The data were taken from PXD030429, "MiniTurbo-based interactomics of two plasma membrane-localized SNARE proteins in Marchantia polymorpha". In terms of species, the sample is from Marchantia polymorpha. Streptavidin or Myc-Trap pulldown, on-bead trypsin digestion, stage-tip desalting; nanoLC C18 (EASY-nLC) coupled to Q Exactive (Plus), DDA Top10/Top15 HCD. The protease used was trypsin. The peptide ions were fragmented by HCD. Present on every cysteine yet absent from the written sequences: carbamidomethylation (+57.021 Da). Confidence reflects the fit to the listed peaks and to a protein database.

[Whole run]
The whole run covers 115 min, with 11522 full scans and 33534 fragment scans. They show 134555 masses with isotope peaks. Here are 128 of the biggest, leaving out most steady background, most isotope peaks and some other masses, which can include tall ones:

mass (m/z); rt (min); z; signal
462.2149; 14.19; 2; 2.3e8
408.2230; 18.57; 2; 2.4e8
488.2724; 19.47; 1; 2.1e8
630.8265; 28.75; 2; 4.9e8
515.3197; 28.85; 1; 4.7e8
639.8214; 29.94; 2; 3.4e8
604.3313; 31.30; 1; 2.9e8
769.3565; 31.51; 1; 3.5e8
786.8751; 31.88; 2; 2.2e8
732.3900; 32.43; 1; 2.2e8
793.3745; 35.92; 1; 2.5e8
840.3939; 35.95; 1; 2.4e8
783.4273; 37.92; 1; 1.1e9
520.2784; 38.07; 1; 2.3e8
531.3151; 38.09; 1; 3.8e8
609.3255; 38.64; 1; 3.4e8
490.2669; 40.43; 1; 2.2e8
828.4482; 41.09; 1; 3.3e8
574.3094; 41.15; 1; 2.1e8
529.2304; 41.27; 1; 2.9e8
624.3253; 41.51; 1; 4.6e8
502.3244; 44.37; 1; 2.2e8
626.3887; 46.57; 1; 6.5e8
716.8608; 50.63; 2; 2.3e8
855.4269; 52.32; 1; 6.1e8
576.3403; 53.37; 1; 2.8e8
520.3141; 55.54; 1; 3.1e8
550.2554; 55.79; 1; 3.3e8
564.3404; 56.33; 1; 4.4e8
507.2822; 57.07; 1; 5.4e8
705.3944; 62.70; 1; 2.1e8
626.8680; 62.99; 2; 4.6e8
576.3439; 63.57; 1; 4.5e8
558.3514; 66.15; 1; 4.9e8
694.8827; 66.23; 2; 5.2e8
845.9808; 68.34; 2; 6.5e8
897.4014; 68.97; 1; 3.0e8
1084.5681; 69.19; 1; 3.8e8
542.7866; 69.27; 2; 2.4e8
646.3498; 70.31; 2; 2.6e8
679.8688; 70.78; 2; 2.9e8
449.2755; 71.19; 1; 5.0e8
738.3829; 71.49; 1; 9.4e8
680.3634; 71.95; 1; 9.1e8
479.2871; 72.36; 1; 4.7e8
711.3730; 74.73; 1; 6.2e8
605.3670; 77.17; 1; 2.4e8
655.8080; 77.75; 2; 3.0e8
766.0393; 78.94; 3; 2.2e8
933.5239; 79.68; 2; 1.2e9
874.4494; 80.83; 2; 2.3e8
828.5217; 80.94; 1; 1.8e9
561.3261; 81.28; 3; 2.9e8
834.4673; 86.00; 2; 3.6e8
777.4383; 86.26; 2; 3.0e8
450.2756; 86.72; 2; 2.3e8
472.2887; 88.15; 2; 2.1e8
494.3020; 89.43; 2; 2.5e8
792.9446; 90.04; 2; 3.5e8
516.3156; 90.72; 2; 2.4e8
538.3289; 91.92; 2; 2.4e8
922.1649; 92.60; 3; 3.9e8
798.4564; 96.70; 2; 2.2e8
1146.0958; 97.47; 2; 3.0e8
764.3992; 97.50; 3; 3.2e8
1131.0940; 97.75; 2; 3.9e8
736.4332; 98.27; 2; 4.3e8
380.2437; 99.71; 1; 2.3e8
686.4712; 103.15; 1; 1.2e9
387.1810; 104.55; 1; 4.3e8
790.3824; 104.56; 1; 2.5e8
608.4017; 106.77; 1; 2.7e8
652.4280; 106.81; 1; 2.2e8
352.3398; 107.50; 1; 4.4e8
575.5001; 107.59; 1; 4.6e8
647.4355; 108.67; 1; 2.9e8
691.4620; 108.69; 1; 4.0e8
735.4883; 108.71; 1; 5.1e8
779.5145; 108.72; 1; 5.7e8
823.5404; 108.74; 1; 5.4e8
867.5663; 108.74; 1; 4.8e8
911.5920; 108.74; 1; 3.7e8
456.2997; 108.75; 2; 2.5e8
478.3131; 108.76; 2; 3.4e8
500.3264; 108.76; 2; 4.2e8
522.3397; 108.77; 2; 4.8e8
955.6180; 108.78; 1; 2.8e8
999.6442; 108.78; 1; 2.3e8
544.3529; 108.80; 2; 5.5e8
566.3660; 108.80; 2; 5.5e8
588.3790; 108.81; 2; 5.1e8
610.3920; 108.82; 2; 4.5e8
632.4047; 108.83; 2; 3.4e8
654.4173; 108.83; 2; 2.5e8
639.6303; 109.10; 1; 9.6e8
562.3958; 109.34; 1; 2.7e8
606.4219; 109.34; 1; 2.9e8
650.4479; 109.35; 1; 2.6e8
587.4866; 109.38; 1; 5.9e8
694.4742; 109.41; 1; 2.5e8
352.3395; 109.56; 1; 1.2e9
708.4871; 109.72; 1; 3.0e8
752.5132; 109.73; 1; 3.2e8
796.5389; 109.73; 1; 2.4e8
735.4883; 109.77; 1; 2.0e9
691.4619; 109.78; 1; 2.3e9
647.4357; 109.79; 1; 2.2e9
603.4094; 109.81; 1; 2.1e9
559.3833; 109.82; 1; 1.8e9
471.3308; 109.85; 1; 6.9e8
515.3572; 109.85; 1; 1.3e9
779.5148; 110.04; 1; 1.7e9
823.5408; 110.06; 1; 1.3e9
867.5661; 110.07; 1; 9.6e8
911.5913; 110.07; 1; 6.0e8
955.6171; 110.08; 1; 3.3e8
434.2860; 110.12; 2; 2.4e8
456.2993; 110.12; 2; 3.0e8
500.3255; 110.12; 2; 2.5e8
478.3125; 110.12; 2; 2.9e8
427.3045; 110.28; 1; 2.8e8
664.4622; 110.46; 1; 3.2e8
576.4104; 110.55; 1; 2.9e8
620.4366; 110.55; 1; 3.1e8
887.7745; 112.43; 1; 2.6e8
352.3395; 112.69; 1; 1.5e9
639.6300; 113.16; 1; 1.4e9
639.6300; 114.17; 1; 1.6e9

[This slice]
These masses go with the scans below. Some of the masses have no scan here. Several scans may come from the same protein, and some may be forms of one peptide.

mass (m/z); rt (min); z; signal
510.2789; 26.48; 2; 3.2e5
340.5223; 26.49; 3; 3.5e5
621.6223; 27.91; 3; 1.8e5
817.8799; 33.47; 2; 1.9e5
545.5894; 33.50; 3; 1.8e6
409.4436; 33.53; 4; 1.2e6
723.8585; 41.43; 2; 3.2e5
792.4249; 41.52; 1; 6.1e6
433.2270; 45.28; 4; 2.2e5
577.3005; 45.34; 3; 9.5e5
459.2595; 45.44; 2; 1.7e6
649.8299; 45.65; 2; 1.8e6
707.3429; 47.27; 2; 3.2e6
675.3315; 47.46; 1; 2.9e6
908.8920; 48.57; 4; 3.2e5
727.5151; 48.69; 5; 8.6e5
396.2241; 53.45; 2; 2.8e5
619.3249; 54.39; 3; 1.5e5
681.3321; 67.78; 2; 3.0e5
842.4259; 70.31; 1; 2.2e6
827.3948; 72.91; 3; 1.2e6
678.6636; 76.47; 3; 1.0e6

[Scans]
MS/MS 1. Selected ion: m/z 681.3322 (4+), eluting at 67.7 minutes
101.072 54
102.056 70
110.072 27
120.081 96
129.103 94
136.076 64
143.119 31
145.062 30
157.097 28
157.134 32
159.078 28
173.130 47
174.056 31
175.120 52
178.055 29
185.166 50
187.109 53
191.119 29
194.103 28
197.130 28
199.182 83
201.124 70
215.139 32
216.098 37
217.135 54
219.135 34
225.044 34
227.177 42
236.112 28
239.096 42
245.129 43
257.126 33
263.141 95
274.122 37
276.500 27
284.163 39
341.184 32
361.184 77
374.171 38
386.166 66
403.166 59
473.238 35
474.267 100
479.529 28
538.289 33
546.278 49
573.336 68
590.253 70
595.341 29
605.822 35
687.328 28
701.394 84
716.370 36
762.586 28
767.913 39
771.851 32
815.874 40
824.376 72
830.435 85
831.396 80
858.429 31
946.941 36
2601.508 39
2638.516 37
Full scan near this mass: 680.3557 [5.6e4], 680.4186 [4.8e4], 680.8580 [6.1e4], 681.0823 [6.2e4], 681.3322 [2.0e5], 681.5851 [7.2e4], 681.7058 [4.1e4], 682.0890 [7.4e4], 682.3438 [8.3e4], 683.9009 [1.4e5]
Putative IDs:
  SRGSSDLQQSEKDASAPFEGAVLGER at M+1 - strong
Protein: AAA+ ATPase domain-containing protein (Mp_1g13040, A0AAF6APL1)
Marked peaks:
ion	m/z
y4+	474.267
immonium F	120.081
y8+	830.435
y7+	701.394
b8+	831.396
y3+	361.184
b16++	824.376
b6+	590.253
immonium E	102.056
y5+	573.336
immonium Q	101.072
y1+	175.120
b16-NH3++	815.874
int PFE	374.171
int QSEK	473.238

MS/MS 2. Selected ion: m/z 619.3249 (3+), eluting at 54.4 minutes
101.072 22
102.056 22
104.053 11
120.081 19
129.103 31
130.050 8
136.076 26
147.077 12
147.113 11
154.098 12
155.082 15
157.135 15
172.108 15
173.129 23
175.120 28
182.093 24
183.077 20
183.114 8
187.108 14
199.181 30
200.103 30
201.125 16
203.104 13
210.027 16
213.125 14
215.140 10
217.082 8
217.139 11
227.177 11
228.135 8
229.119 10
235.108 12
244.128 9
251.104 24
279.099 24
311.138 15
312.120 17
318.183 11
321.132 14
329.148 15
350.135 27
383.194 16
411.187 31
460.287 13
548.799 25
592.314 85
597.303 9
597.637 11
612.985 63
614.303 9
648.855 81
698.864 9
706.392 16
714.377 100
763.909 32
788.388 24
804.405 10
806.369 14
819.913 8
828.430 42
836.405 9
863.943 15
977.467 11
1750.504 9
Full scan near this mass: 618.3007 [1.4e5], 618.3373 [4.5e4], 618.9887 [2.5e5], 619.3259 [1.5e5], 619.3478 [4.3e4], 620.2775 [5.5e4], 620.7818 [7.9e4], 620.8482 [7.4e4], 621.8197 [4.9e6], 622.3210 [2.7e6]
Putative IDs:
  QAEVMISGPGPGRDTALR at M+1 - very strong
Protein: Small ribosomal subunit protein uS11c (rps11, P06364)
Marked peaks:
ion	m/z
y14++	714.377
y12++	592.314
y13++	648.855
p-H2O+++	612.985
y16++	828.430
y15++	763.909
b4-NH3+	411.187
b2+	200.103
y1+	175.120
y11++	548.799
b2-H2O+	182.093
int IS-CO	173.129
immonium E	102.056
a1+	101.072
b2-NH3+	183.077
b3-NH3+	312.120
int IS	201.125
b3+	329.148
int GP	155.082
y17++	863.943
b3-H2O+	311.138
a2+	172.108
y4+	460.287
immonium M	104.053
int EV	229.119
int DT	217.082
y16-NH3++	819.913
int IS-H2O	183.114

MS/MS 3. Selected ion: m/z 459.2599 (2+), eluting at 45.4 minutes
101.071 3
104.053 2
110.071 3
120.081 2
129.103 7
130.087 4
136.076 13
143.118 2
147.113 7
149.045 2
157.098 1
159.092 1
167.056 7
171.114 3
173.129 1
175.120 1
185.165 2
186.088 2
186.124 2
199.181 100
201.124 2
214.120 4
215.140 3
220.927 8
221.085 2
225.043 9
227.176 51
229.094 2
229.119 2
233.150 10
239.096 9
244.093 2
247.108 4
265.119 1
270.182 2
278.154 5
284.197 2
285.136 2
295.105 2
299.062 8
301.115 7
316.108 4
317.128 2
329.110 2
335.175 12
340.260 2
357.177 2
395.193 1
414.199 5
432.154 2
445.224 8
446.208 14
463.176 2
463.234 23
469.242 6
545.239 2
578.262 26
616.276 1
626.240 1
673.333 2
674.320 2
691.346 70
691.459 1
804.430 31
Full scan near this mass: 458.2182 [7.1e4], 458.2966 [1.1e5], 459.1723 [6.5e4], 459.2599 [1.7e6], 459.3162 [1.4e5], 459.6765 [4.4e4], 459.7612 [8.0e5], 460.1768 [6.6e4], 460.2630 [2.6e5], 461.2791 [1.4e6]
Putative IDs:
  ILIDQGMK - very strong
Protein: Small ribosomal subunit protein uS11c (rps11, P06364)
Marked peaks:
ion	m/z
a2+	199.181
y6+	691.346
b2+	227.176
y7+	804.430
y5+	578.262
y4+	463.234
y4-NH3+	446.208
y3+	335.175
y4-H2O+	445.224
y1+	147.113
y1-H2O+	129.103
int DQG	301.115
int IDQG	414.199
y2+	278.154
y1-NH3+	130.087
immonium Q	101.071
int DQ	244.093
int DQGM	432.154
int ID	229.119
int QGM	317.128
b3+	340.260
immonium M	104.053
int QG	186.088
y6-H2O+	673.333
y6-NH3+	674.320
int ID-CO	201.124
int IDQ	357.177

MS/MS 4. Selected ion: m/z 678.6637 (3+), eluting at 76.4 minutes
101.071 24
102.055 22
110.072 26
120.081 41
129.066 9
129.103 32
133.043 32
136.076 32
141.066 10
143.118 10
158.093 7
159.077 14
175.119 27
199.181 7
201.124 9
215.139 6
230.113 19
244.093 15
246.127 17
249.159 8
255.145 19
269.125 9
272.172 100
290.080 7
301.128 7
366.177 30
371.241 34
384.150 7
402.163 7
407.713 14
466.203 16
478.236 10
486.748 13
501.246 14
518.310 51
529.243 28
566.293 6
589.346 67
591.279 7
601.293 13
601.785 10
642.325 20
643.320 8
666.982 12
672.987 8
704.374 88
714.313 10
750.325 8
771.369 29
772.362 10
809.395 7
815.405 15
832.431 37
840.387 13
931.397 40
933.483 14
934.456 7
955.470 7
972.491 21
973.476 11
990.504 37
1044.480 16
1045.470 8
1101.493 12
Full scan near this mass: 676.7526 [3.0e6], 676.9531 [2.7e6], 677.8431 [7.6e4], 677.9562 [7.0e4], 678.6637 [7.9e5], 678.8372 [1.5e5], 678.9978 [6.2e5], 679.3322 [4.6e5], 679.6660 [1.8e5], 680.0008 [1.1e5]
Putative IDs:
  LDHYIECLGTQDAFVPR - very strong
Protein: Protein kinase domain-containing protein (AXG93_209s1260, A0A176VHC8)
Marked peaks:
ion	m/z
y2+	272.172
y6+	704.374
y5+	589.346
y4+	518.310
immonium F	120.081
b7+	931.397
y9+	990.504
y7+	832.431
y3+	371.241
immonium Y	136.076
immonium C(cam)	133.043
b3+	366.177
b6+	771.369
b4+	529.243
y1+	175.119
immonium H	110.072
immonium Q	101.071
immonium E	102.055
y9-H2O+	972.491
b5+	642.325
y2-NH3+	255.145
int TQ	230.113
b7++	466.203
b8+	1044.480
y7-NH3+	815.405
int QD	244.093
y7-H2O++	407.713
int GT	159.077
y8+	933.483
a4+	501.246
y9-H2O++	486.748
y9-NH3+	973.476
b10++	601.785
b12-H2O++	714.313
int GT-H2O	141.066
a2+	201.124
b13-NH3++	750.325
p-NH3+++	672.987
y1-NH3+	158.093
int HY	301.128
int GTQD	402.163
int EC	290.080

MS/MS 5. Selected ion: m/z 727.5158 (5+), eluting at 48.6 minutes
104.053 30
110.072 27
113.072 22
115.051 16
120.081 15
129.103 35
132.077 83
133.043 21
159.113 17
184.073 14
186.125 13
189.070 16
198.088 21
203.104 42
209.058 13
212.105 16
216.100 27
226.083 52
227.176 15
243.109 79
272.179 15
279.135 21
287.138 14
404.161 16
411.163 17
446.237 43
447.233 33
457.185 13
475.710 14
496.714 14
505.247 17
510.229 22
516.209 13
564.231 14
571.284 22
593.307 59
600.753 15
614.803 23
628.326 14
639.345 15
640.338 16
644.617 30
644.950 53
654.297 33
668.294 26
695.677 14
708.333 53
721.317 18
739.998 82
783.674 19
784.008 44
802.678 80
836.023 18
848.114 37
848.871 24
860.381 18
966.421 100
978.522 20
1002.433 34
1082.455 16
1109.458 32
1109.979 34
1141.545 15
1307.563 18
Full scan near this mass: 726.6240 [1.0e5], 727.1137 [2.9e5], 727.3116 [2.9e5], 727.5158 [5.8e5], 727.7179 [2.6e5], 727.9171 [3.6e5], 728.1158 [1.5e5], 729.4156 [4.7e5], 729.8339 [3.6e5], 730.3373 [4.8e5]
Putative IDs:
  NQSDAHVGACSVGMGSAAPDHSSTPSDDGKDFPSSR at M+2 - strong
Protein: Protein kinase domain-containing protein (AXG93_209s1260, A0A176VHC8)
Marked peaks:
ion	m/z
y18++	966.421
y22+++	739.998
y24+++	802.678
b2+	243.109
y5+	593.307
y6+	708.333
y18+++ iso1	644.950
b2-NH3+	226.083
y23+++ iso1	784.008
y4+	446.237
y8++	447.233
y12++	654.297
b11-H2O+	1109.458
y18+++	644.617
immonium M	104.053
int QS	216.100
immonium H	110.072
y19+++	668.294
immonium C(cam)	133.043
int QS-H2O	198.088
y23+++	783.674
y16++	860.381
int SDAH	411.163
int GM	189.070
int CSVG	404.161
immonium F	120.081
b11++	564.231
b5+	516.209
int GK	186.125

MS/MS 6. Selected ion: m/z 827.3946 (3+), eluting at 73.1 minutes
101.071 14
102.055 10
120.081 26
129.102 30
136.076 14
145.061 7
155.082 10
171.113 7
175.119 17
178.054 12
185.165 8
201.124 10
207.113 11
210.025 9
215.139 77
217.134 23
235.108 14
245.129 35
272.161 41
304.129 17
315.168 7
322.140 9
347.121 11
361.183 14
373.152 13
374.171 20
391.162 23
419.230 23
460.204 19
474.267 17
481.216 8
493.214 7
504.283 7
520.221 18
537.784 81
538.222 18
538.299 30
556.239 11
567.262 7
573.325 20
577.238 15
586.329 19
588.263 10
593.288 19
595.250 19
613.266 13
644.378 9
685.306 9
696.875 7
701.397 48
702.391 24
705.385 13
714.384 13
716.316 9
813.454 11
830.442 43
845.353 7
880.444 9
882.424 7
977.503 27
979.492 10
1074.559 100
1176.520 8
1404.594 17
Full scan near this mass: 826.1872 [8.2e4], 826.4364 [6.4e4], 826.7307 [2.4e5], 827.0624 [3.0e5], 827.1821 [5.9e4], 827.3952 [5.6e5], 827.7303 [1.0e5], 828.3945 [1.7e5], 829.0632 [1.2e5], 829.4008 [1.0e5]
Putative IDs:
  GSSDLQQSEKDASAPFEGAVLGER at M+2 - weak
  GSSDLQQ[Deamidated]SEKDASAPFEGAVLGER at M+1 - very weak
Deamidation and a 13C precursor both add about 1 Da.
Protein: AAA+ ATPase domain-containing protein (Mp_1g13040, A0AAF6APL1)
Marked peaks for the leading candidate:
ion	m/z
y10+	1074.559
y10++	537.784
y7+	701.397
y8+	830.442
y9+	977.503
immonium F	120.081
int PFE	374.171
b5+	460.204
y1+	175.119
y4+	474.267
y3+	361.183
immonium Q	101.071
b4+	347.121
b6+	588.263
immonium E	102.055
b7+	716.316
y6+	644.378
int KDA	315.168
b2+	145.061

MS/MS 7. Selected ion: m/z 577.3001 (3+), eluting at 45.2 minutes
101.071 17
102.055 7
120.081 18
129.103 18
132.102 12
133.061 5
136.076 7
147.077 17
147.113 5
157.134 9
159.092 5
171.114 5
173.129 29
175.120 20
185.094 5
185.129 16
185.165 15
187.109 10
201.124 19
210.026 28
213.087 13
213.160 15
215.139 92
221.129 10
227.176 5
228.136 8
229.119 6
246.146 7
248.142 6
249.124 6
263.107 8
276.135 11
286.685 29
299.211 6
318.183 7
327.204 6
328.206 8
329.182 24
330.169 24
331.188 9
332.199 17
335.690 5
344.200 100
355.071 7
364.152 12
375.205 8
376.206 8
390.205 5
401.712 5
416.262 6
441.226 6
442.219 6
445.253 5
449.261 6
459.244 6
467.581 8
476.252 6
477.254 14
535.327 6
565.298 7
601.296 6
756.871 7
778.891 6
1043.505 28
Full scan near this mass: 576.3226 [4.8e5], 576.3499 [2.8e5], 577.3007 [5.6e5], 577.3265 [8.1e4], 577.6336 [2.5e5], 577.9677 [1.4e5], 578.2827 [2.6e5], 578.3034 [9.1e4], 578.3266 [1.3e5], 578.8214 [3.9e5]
Putative IDs:
  SLERDVVEDDRLQR - very strong
Protein: AAA+ ATPase domain-containing protein (Mp_1g13040, A0AAF6APL1)
Marked peaks:
ion	m/z
y5++	344.200
y4++	286.685
a2+	173.129
b9+	1043.505
b3+	330.169
y1+	175.120
b2+	201.124
immonium Q	101.071
y11+++	467.581
immonium E	102.055
y9++	565.298
y12-NH3++	756.871
y3+	416.262
b5+	601.296
y6++	401.712
y5-NH3++	335.690

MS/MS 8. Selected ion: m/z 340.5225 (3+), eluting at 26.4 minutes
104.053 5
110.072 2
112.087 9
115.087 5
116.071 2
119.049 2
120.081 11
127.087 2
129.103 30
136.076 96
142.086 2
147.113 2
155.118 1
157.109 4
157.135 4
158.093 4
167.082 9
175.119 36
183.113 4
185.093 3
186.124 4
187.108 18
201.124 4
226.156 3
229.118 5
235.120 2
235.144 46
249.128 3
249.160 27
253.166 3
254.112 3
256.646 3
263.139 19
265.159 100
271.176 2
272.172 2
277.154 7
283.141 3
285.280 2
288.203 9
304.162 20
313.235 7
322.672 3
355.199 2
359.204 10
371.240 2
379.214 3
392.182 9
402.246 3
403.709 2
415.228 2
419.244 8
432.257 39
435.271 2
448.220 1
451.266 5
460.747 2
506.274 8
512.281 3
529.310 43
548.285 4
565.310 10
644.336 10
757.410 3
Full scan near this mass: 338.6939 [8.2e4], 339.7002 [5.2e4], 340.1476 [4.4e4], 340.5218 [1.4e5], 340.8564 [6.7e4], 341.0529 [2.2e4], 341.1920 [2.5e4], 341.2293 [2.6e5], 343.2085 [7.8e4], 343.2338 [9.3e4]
Putative IDs:
  VYLDPKER - very strong
Protein: 40S ribosomal protein S7 (AXG93_1175s1600, A0A176VMJ0)
Marked peaks:
ion	m/z
y4++	265.159
immonium Y	136.076
a2+	235.144
y4+	529.310
y3+	432.257
y1+	175.119
int YL-CO	249.160
y2+	304.162
b2+	263.139
y5+	644.336
immonium R-NH3	112.087
int YLD	392.182
int YL	277.154
int LD	229.118
y1-H2O+	157.109
y1-NH3+	158.093
int LD-CO	201.124
y5++	322.672
y4-NH3+	512.281
y6++	379.214
int PK	226.156
y4-NH3++	256.646
y3-NH3+	415.228
int PKE	355.199
y7++	460.747

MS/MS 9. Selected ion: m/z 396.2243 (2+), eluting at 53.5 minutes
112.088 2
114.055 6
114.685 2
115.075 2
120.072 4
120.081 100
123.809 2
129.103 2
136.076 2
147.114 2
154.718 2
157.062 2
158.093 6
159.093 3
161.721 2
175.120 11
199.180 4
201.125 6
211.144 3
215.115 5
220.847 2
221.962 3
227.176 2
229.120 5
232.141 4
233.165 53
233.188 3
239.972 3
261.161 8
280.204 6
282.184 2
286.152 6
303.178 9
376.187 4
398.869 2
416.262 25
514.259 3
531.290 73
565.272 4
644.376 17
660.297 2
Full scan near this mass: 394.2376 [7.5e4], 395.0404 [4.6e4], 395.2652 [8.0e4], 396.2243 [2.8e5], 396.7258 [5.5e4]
Putative IDs:
  FLDIAGR - very strong
Protein: AAA+ ATPase domain-containing protein (Mp_1g13040, A0AAF6APL1)
Marked peaks:
ion	m/z
immonium F	120.081
y5+	531.290
a2+	233.165
y4+	416.262
y6+	644.376
y1+	175.120
y3+	303.178
b2+	261.161
y3-NH3+	286.152
y1-NH3+	158.093
int LD-CO	201.125
int LD	229.120
y2-NH3+	215.115
b3+	376.187
y2+	232.141
y5-NH3+	514.259
immonium R-NH3	112.088

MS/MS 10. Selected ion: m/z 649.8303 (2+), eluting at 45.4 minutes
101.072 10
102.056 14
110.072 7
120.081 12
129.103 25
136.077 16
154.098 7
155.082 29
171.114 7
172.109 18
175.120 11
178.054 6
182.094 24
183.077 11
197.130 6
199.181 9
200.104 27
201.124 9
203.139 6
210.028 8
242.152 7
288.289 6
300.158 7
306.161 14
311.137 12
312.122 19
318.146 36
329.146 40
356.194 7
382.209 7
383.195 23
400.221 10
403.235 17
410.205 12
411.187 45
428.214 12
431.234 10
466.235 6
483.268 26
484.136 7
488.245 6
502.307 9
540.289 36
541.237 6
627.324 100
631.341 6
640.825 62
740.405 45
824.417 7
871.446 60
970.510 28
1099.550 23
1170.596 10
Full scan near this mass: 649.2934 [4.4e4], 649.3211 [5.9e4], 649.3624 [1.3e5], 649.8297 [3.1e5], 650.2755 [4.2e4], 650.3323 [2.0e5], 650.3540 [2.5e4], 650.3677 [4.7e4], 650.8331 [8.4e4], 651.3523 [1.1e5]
Putative IDs:
  QAEVMISGPGPGR - very strong
Protein: Small ribosomal subunit protein uS11c (rps11, P06364)
Marked peaks:
ion	m/z
y7+	627.324
p-H2O++	640.825
y9+	871.446
y8+	740.405
b4-NH3+	411.187
b3+	329.146
y6+	540.289
int GP	155.082
y10+	970.510
b2+	200.104
y5+	483.268
b2-H2O+	182.094
y11+	1099.550
b3-NH3+	312.122
a2+	172.109
immonium E	102.056
b4+	428.214
b4-H2O+	410.205
b3-H2O+	311.137
b2-NH3+	183.077
y1+	175.120
a1+	101.072
a4+	400.221
int VMIS	431.234
y12+	1170.596
int IS	201.124
int AEV	300.158

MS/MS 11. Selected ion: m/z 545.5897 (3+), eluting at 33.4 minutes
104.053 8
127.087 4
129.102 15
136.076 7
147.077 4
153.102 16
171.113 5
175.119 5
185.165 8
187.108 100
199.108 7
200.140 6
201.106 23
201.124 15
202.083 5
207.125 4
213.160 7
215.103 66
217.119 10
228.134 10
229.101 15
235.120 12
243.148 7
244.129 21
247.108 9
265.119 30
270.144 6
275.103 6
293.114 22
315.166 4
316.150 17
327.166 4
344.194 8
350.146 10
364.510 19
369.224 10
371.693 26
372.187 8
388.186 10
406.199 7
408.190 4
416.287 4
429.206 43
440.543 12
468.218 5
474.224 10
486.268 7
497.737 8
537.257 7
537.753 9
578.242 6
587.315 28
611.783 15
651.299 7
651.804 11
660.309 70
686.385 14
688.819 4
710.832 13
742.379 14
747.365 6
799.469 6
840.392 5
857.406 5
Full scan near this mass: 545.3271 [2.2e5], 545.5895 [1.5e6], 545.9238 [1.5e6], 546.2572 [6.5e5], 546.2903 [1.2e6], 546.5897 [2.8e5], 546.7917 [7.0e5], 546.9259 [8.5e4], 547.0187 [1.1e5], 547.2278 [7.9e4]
Putative IDs:
  DVTPMPHN[Deamidated]GCRPPR - very strong
Protein: Small ribosomal subunit protein uS11c (rps11, P06364)
Marked peaks:
ion	m/z
a2+	187.108
y11++	660.309
b2+	215.103
y7++	429.206
y6++	371.693
int PM-CO	201.106
b3+	316.150
y10++	611.783
int PM	229.101
int VT	201.124
y6+	742.379
y12++	710.832
int PH	235.120
y11+++	440.543
y3+	369.224
y12+++	474.224
int PHN[Deamidated]	350.146
y9-NH3++	537.753
immonium M	104.053
y8++	497.737
int TP	199.108
int PMPHN[Deamidated]	578.242
y1+	175.119
int TP-CO	171.113
y7+	857.406
int PH-CO	207.125

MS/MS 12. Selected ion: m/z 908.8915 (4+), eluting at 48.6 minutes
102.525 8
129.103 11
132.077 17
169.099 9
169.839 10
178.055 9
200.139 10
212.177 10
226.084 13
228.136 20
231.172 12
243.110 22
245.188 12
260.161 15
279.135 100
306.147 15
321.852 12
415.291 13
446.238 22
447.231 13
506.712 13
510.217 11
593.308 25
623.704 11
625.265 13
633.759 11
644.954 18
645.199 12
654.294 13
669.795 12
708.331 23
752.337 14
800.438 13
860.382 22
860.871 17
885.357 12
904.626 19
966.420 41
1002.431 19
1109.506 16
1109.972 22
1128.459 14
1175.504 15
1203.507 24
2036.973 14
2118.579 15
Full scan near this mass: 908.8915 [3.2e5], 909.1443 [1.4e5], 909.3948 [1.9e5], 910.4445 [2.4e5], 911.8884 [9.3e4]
Putative IDs:
  NQSDAHVGACSVGMGSAAPDHSSTPSDDGKDFPSSR at M+1 - strong
Protein: Protein kinase domain-containing protein (AXG93_209s1260, A0A176VHC8)
Marked peaks:
ion	m/z
y18++	966.420
y5+	593.308
y24++	1203.507
y6+	708.331
b2+	243.110
y4+	446.238
y16++	860.382
int VGA	228.136
y22++	1109.506
b7+	752.337
b2-NH3+	226.084
y8++	447.231
int PDHSST	625.265
y12++	654.294
b13-NH3++	633.759

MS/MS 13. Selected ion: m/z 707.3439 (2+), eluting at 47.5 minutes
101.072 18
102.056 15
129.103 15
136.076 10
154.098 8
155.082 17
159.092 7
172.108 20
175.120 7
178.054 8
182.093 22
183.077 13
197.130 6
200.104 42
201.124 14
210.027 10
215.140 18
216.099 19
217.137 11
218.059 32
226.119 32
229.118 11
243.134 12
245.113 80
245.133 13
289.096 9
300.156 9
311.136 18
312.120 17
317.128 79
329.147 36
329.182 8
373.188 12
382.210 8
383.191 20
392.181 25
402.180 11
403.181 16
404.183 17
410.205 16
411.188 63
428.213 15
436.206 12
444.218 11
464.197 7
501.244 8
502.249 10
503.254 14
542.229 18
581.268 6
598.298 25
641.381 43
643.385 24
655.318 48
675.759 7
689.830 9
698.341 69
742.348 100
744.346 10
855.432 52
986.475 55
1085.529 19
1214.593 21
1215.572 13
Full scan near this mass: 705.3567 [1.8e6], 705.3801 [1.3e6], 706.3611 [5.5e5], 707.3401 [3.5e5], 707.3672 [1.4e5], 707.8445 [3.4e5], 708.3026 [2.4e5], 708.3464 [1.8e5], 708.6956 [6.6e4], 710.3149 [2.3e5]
Compared with scan 10, this peptide measures about 115.03 Da heavier. Recurring here: that scan's b2+, b3+ and b4+. Moved by the same mass: that scan's y5+ to 598.298 (y6+ here), y6+ to 655.318 (y7+ here), y7+ to 742.348 (y8+ here), y8+ to 855.432 (y9+ here), y9+ to 986.475 (y10+ here).
Putative IDs:
  QAEVMISGPGPGRD - very strong
Protein: Small ribosomal subunit protein uS11c (rps11, P06364)
Marked peaks:
ion	m/z
y8+	742.348
p-H2O++	698.341
b4-NH3+	411.188
y10+	986.475
y9+	855.432
y7+	655.318
b2+	200.104
b3+	329.147
y6+	598.298
b2-H2O+	182.093
y12+	1214.593
a2+	172.108
y11+	1085.529
a1+	101.072
b3-H2O+	311.136
b5-NH3+	542.229
int GP	155.082
b3-NH3+	312.120
b4-H2O+	410.205
immonium E	102.056
b4+	428.213
int IS	201.124
b2-NH3+	183.077
int MI	245.133
int MI-CO	217.137
y4+	444.218
int EV	229.118
int AEV	300.156
y5+	501.244
y6-NH3+	581.268

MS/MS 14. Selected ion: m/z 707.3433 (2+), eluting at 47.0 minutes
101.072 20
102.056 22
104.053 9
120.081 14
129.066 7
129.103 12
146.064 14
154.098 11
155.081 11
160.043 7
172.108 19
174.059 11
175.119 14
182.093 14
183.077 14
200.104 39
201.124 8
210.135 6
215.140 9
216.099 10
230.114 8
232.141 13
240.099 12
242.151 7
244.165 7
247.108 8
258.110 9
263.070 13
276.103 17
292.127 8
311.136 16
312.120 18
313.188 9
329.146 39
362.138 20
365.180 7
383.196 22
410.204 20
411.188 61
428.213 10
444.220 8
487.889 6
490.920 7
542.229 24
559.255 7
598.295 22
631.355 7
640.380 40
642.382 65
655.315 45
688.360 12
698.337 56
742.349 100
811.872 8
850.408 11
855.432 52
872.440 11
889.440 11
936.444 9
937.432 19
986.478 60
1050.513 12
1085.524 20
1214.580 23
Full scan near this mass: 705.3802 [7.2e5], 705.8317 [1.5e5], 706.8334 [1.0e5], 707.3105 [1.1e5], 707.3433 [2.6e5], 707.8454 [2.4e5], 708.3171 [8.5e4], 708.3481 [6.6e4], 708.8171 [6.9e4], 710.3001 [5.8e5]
Same precursor as scan 13. The peaks in common include that scan's b4+, y4+, y6+, y7+, y8+, y9+, y10+ and y12+.
Putative IDs:
  QAEVMISGPGPGRD - very strong
Protein: Small ribosomal subunit protein uS11c (rps11, P06364)
Marked peaks:
ion	m/z
y8+	742.349
b4-NH3+	411.188
y10+	986.478
p-H2O++	698.337
y9+	855.432
y7+	655.315
b2+	200.104
b3+	329.146
b5-NH3+	542.229
y12+	1214.580
immonium E	102.056
y6+	598.295
a1+	101.072
b4-H2O+	410.204
a2+	172.108
b3-NH3+	312.120
b3-H2O+	311.136
b2-NH3+	183.077
b2-H2O+	182.093
int GP	155.081
b4+	428.213
immonium M	104.053
int IS	201.124
y4+	444.220
b5+	559.255

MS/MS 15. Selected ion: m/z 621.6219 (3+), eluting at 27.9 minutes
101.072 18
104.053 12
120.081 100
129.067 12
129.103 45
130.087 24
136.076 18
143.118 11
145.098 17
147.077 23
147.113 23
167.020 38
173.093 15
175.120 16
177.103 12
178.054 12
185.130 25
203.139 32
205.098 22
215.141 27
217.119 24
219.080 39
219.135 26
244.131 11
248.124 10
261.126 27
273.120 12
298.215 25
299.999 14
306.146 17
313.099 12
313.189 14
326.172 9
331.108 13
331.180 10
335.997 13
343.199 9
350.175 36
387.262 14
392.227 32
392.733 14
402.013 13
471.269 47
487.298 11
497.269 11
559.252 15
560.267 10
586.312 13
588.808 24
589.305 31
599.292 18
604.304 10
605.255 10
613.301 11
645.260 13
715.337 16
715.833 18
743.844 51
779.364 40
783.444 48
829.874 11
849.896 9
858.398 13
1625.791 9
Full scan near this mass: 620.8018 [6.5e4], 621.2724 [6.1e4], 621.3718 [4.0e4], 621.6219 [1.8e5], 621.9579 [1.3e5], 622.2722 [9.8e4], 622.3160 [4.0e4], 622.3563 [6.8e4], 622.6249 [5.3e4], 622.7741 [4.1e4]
Putative IDs:
  FGTAGGSEEEDPSKPQAR - strong
Protein: AAA+ ATPase domain-containing protein (Mp_1g13040, A0AAF6APL1)
Marked peaks:
ion	m/z
immonium F	120.081
y14++	743.844
y7+	783.444
y4+	471.269
y15++	779.364
y7++	392.227
b2+	205.098
y13++ iso1	715.833
immonium Q	101.072
b3+	306.146
y13++	715.337
y1+	175.120
int PSK	313.189
y17++	858.398
a2+	177.103
int AGGS	273.120

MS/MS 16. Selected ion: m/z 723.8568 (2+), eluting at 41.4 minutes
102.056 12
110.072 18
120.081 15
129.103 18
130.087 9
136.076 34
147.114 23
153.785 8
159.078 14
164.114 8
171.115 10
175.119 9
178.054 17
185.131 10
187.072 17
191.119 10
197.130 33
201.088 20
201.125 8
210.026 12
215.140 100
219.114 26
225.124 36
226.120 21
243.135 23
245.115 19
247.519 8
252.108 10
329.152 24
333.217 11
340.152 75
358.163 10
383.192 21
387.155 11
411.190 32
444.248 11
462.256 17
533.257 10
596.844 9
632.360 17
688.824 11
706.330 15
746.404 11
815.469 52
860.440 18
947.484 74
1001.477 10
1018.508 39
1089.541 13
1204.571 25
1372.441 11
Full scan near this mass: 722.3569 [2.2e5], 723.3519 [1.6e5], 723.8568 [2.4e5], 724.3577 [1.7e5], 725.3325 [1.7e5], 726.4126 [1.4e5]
Putative IDs:
  EIDAASNNGIESVK - very strong
Protein: AAA+ ATPase domain-containing protein (Mp_1g13040, A0AAF6APL1)
Marked peaks:
ion	m/z
a2+	215.140
b3-H2O+	340.152
y9+	947.484
y10+	1018.508
b2-H2O+	225.124
b4-H2O+	411.190
y12+	1204.571
b2+	243.135
y1+	147.114
y8+	860.440
y1-H2O+	129.103
y4+	462.256
y6+	632.360
int DA	187.072
int AS	159.078
y11+	1089.541
a1+	102.056
y3+	333.217
y7+	746.404
y4-H2O+	444.248
b3+	358.163
y10-NH3+	1001.477
int GI	171.115
y1-NH3+	130.087

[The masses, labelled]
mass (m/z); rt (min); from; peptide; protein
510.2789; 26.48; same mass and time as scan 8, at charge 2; VYLDPKER; 40S ribosomal protein S7 (A0A176VMJ0)
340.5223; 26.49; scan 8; VYLDPKER; 40S ribosomal protein S7 (A0A176VMJ0)
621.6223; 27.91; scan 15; FGTAGGSEEEDPSKPQAR; AAA+ ATPase domain-containing protein (A0AAF6APL1)
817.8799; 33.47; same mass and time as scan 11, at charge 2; DVTPMPHN[Deamidated]GCRPPR; rps11
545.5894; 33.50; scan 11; DVTPMPHN[Deamidated]GCRPPR; rps11
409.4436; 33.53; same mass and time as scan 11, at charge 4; DVTPMPHN[Deamidated]GCRPPR; rps11
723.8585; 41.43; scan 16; EIDAASNNGIESVK; AAA+ ATPase domain-containing protein (A0AAF6APL1)
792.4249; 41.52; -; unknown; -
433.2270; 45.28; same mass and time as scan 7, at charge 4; SLERDVVEDDRLQR; AAA+ ATPase domain-containing protein (A0AAF6APL1)
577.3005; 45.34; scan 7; SLERDVVEDDRLQR; AAA+ ATPase domain-containing protein (A0AAF6APL1)
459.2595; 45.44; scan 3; ILIDQGMK; rps11
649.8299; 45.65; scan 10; QAEVMISGPGPGR; rps11
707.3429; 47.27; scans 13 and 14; QAEVMISGPGPGRD; rps11
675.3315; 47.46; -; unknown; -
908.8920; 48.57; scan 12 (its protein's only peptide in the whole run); NQSDAHVGACSVGMGSAAPDHSSTPSDDGKDFPSSR at M+1; Protein kinase domain-containing protein (A0A176VHC8) (rests on one peptide)
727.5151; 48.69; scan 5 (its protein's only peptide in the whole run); NQSDAHVGACSVGMGSAAPDHSSTPSDDGKDFPSSR at M+2; Protein kinase domain-containing protein (A0A176VHC8) (rests on one peptide)
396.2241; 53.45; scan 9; FLDIAGR; AAA+ ATPase domain-containing protein (A0AAF6APL1)
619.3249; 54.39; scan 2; QAEVMISGPGPGRDTALR at M+1; rps11
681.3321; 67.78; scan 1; SRGSSDLQQSEKDASAPFEGAVLGER at M+1; AAA+ ATPase domain-containing protein (A0AAF6APL1)
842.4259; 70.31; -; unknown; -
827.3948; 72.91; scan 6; GSSDLQQSEKDASAPFEGAVLGER at M+2 (uncertain); AAA+ ATPase domain-containing protein (A0AAF6APL1)
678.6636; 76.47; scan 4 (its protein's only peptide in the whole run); LDHYIECLGTQDAFVPR; Protein kinase domain-containing protein (A0A176VHC8) (rests on one peptide)

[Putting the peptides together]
- Scans 1, 6, 7, 9, 15 and 16: 6 peptides of AAA+ ATPase domain-containing protein (Mp_1g13040, A0AAF6APL1). These scans cover residues 220-237, 239-264, 272-285, 485-491 and 695-708 of its 1445 residues.
- Scans 2, 3, 10, 11, 13 and 14: 5 peptides of Small ribosomal subunit protein uS11c (rps11, P06364). These scans cover residues 74-99 and 113-126 of its 130 residues.
- Scans 4, 5 and 12: 2 peptides of Protein kinase domain-containing protein (AXG93_209s1260, A0A176VHC8). These scans cover residues 186-202 and 230-265 of its 1779 residues.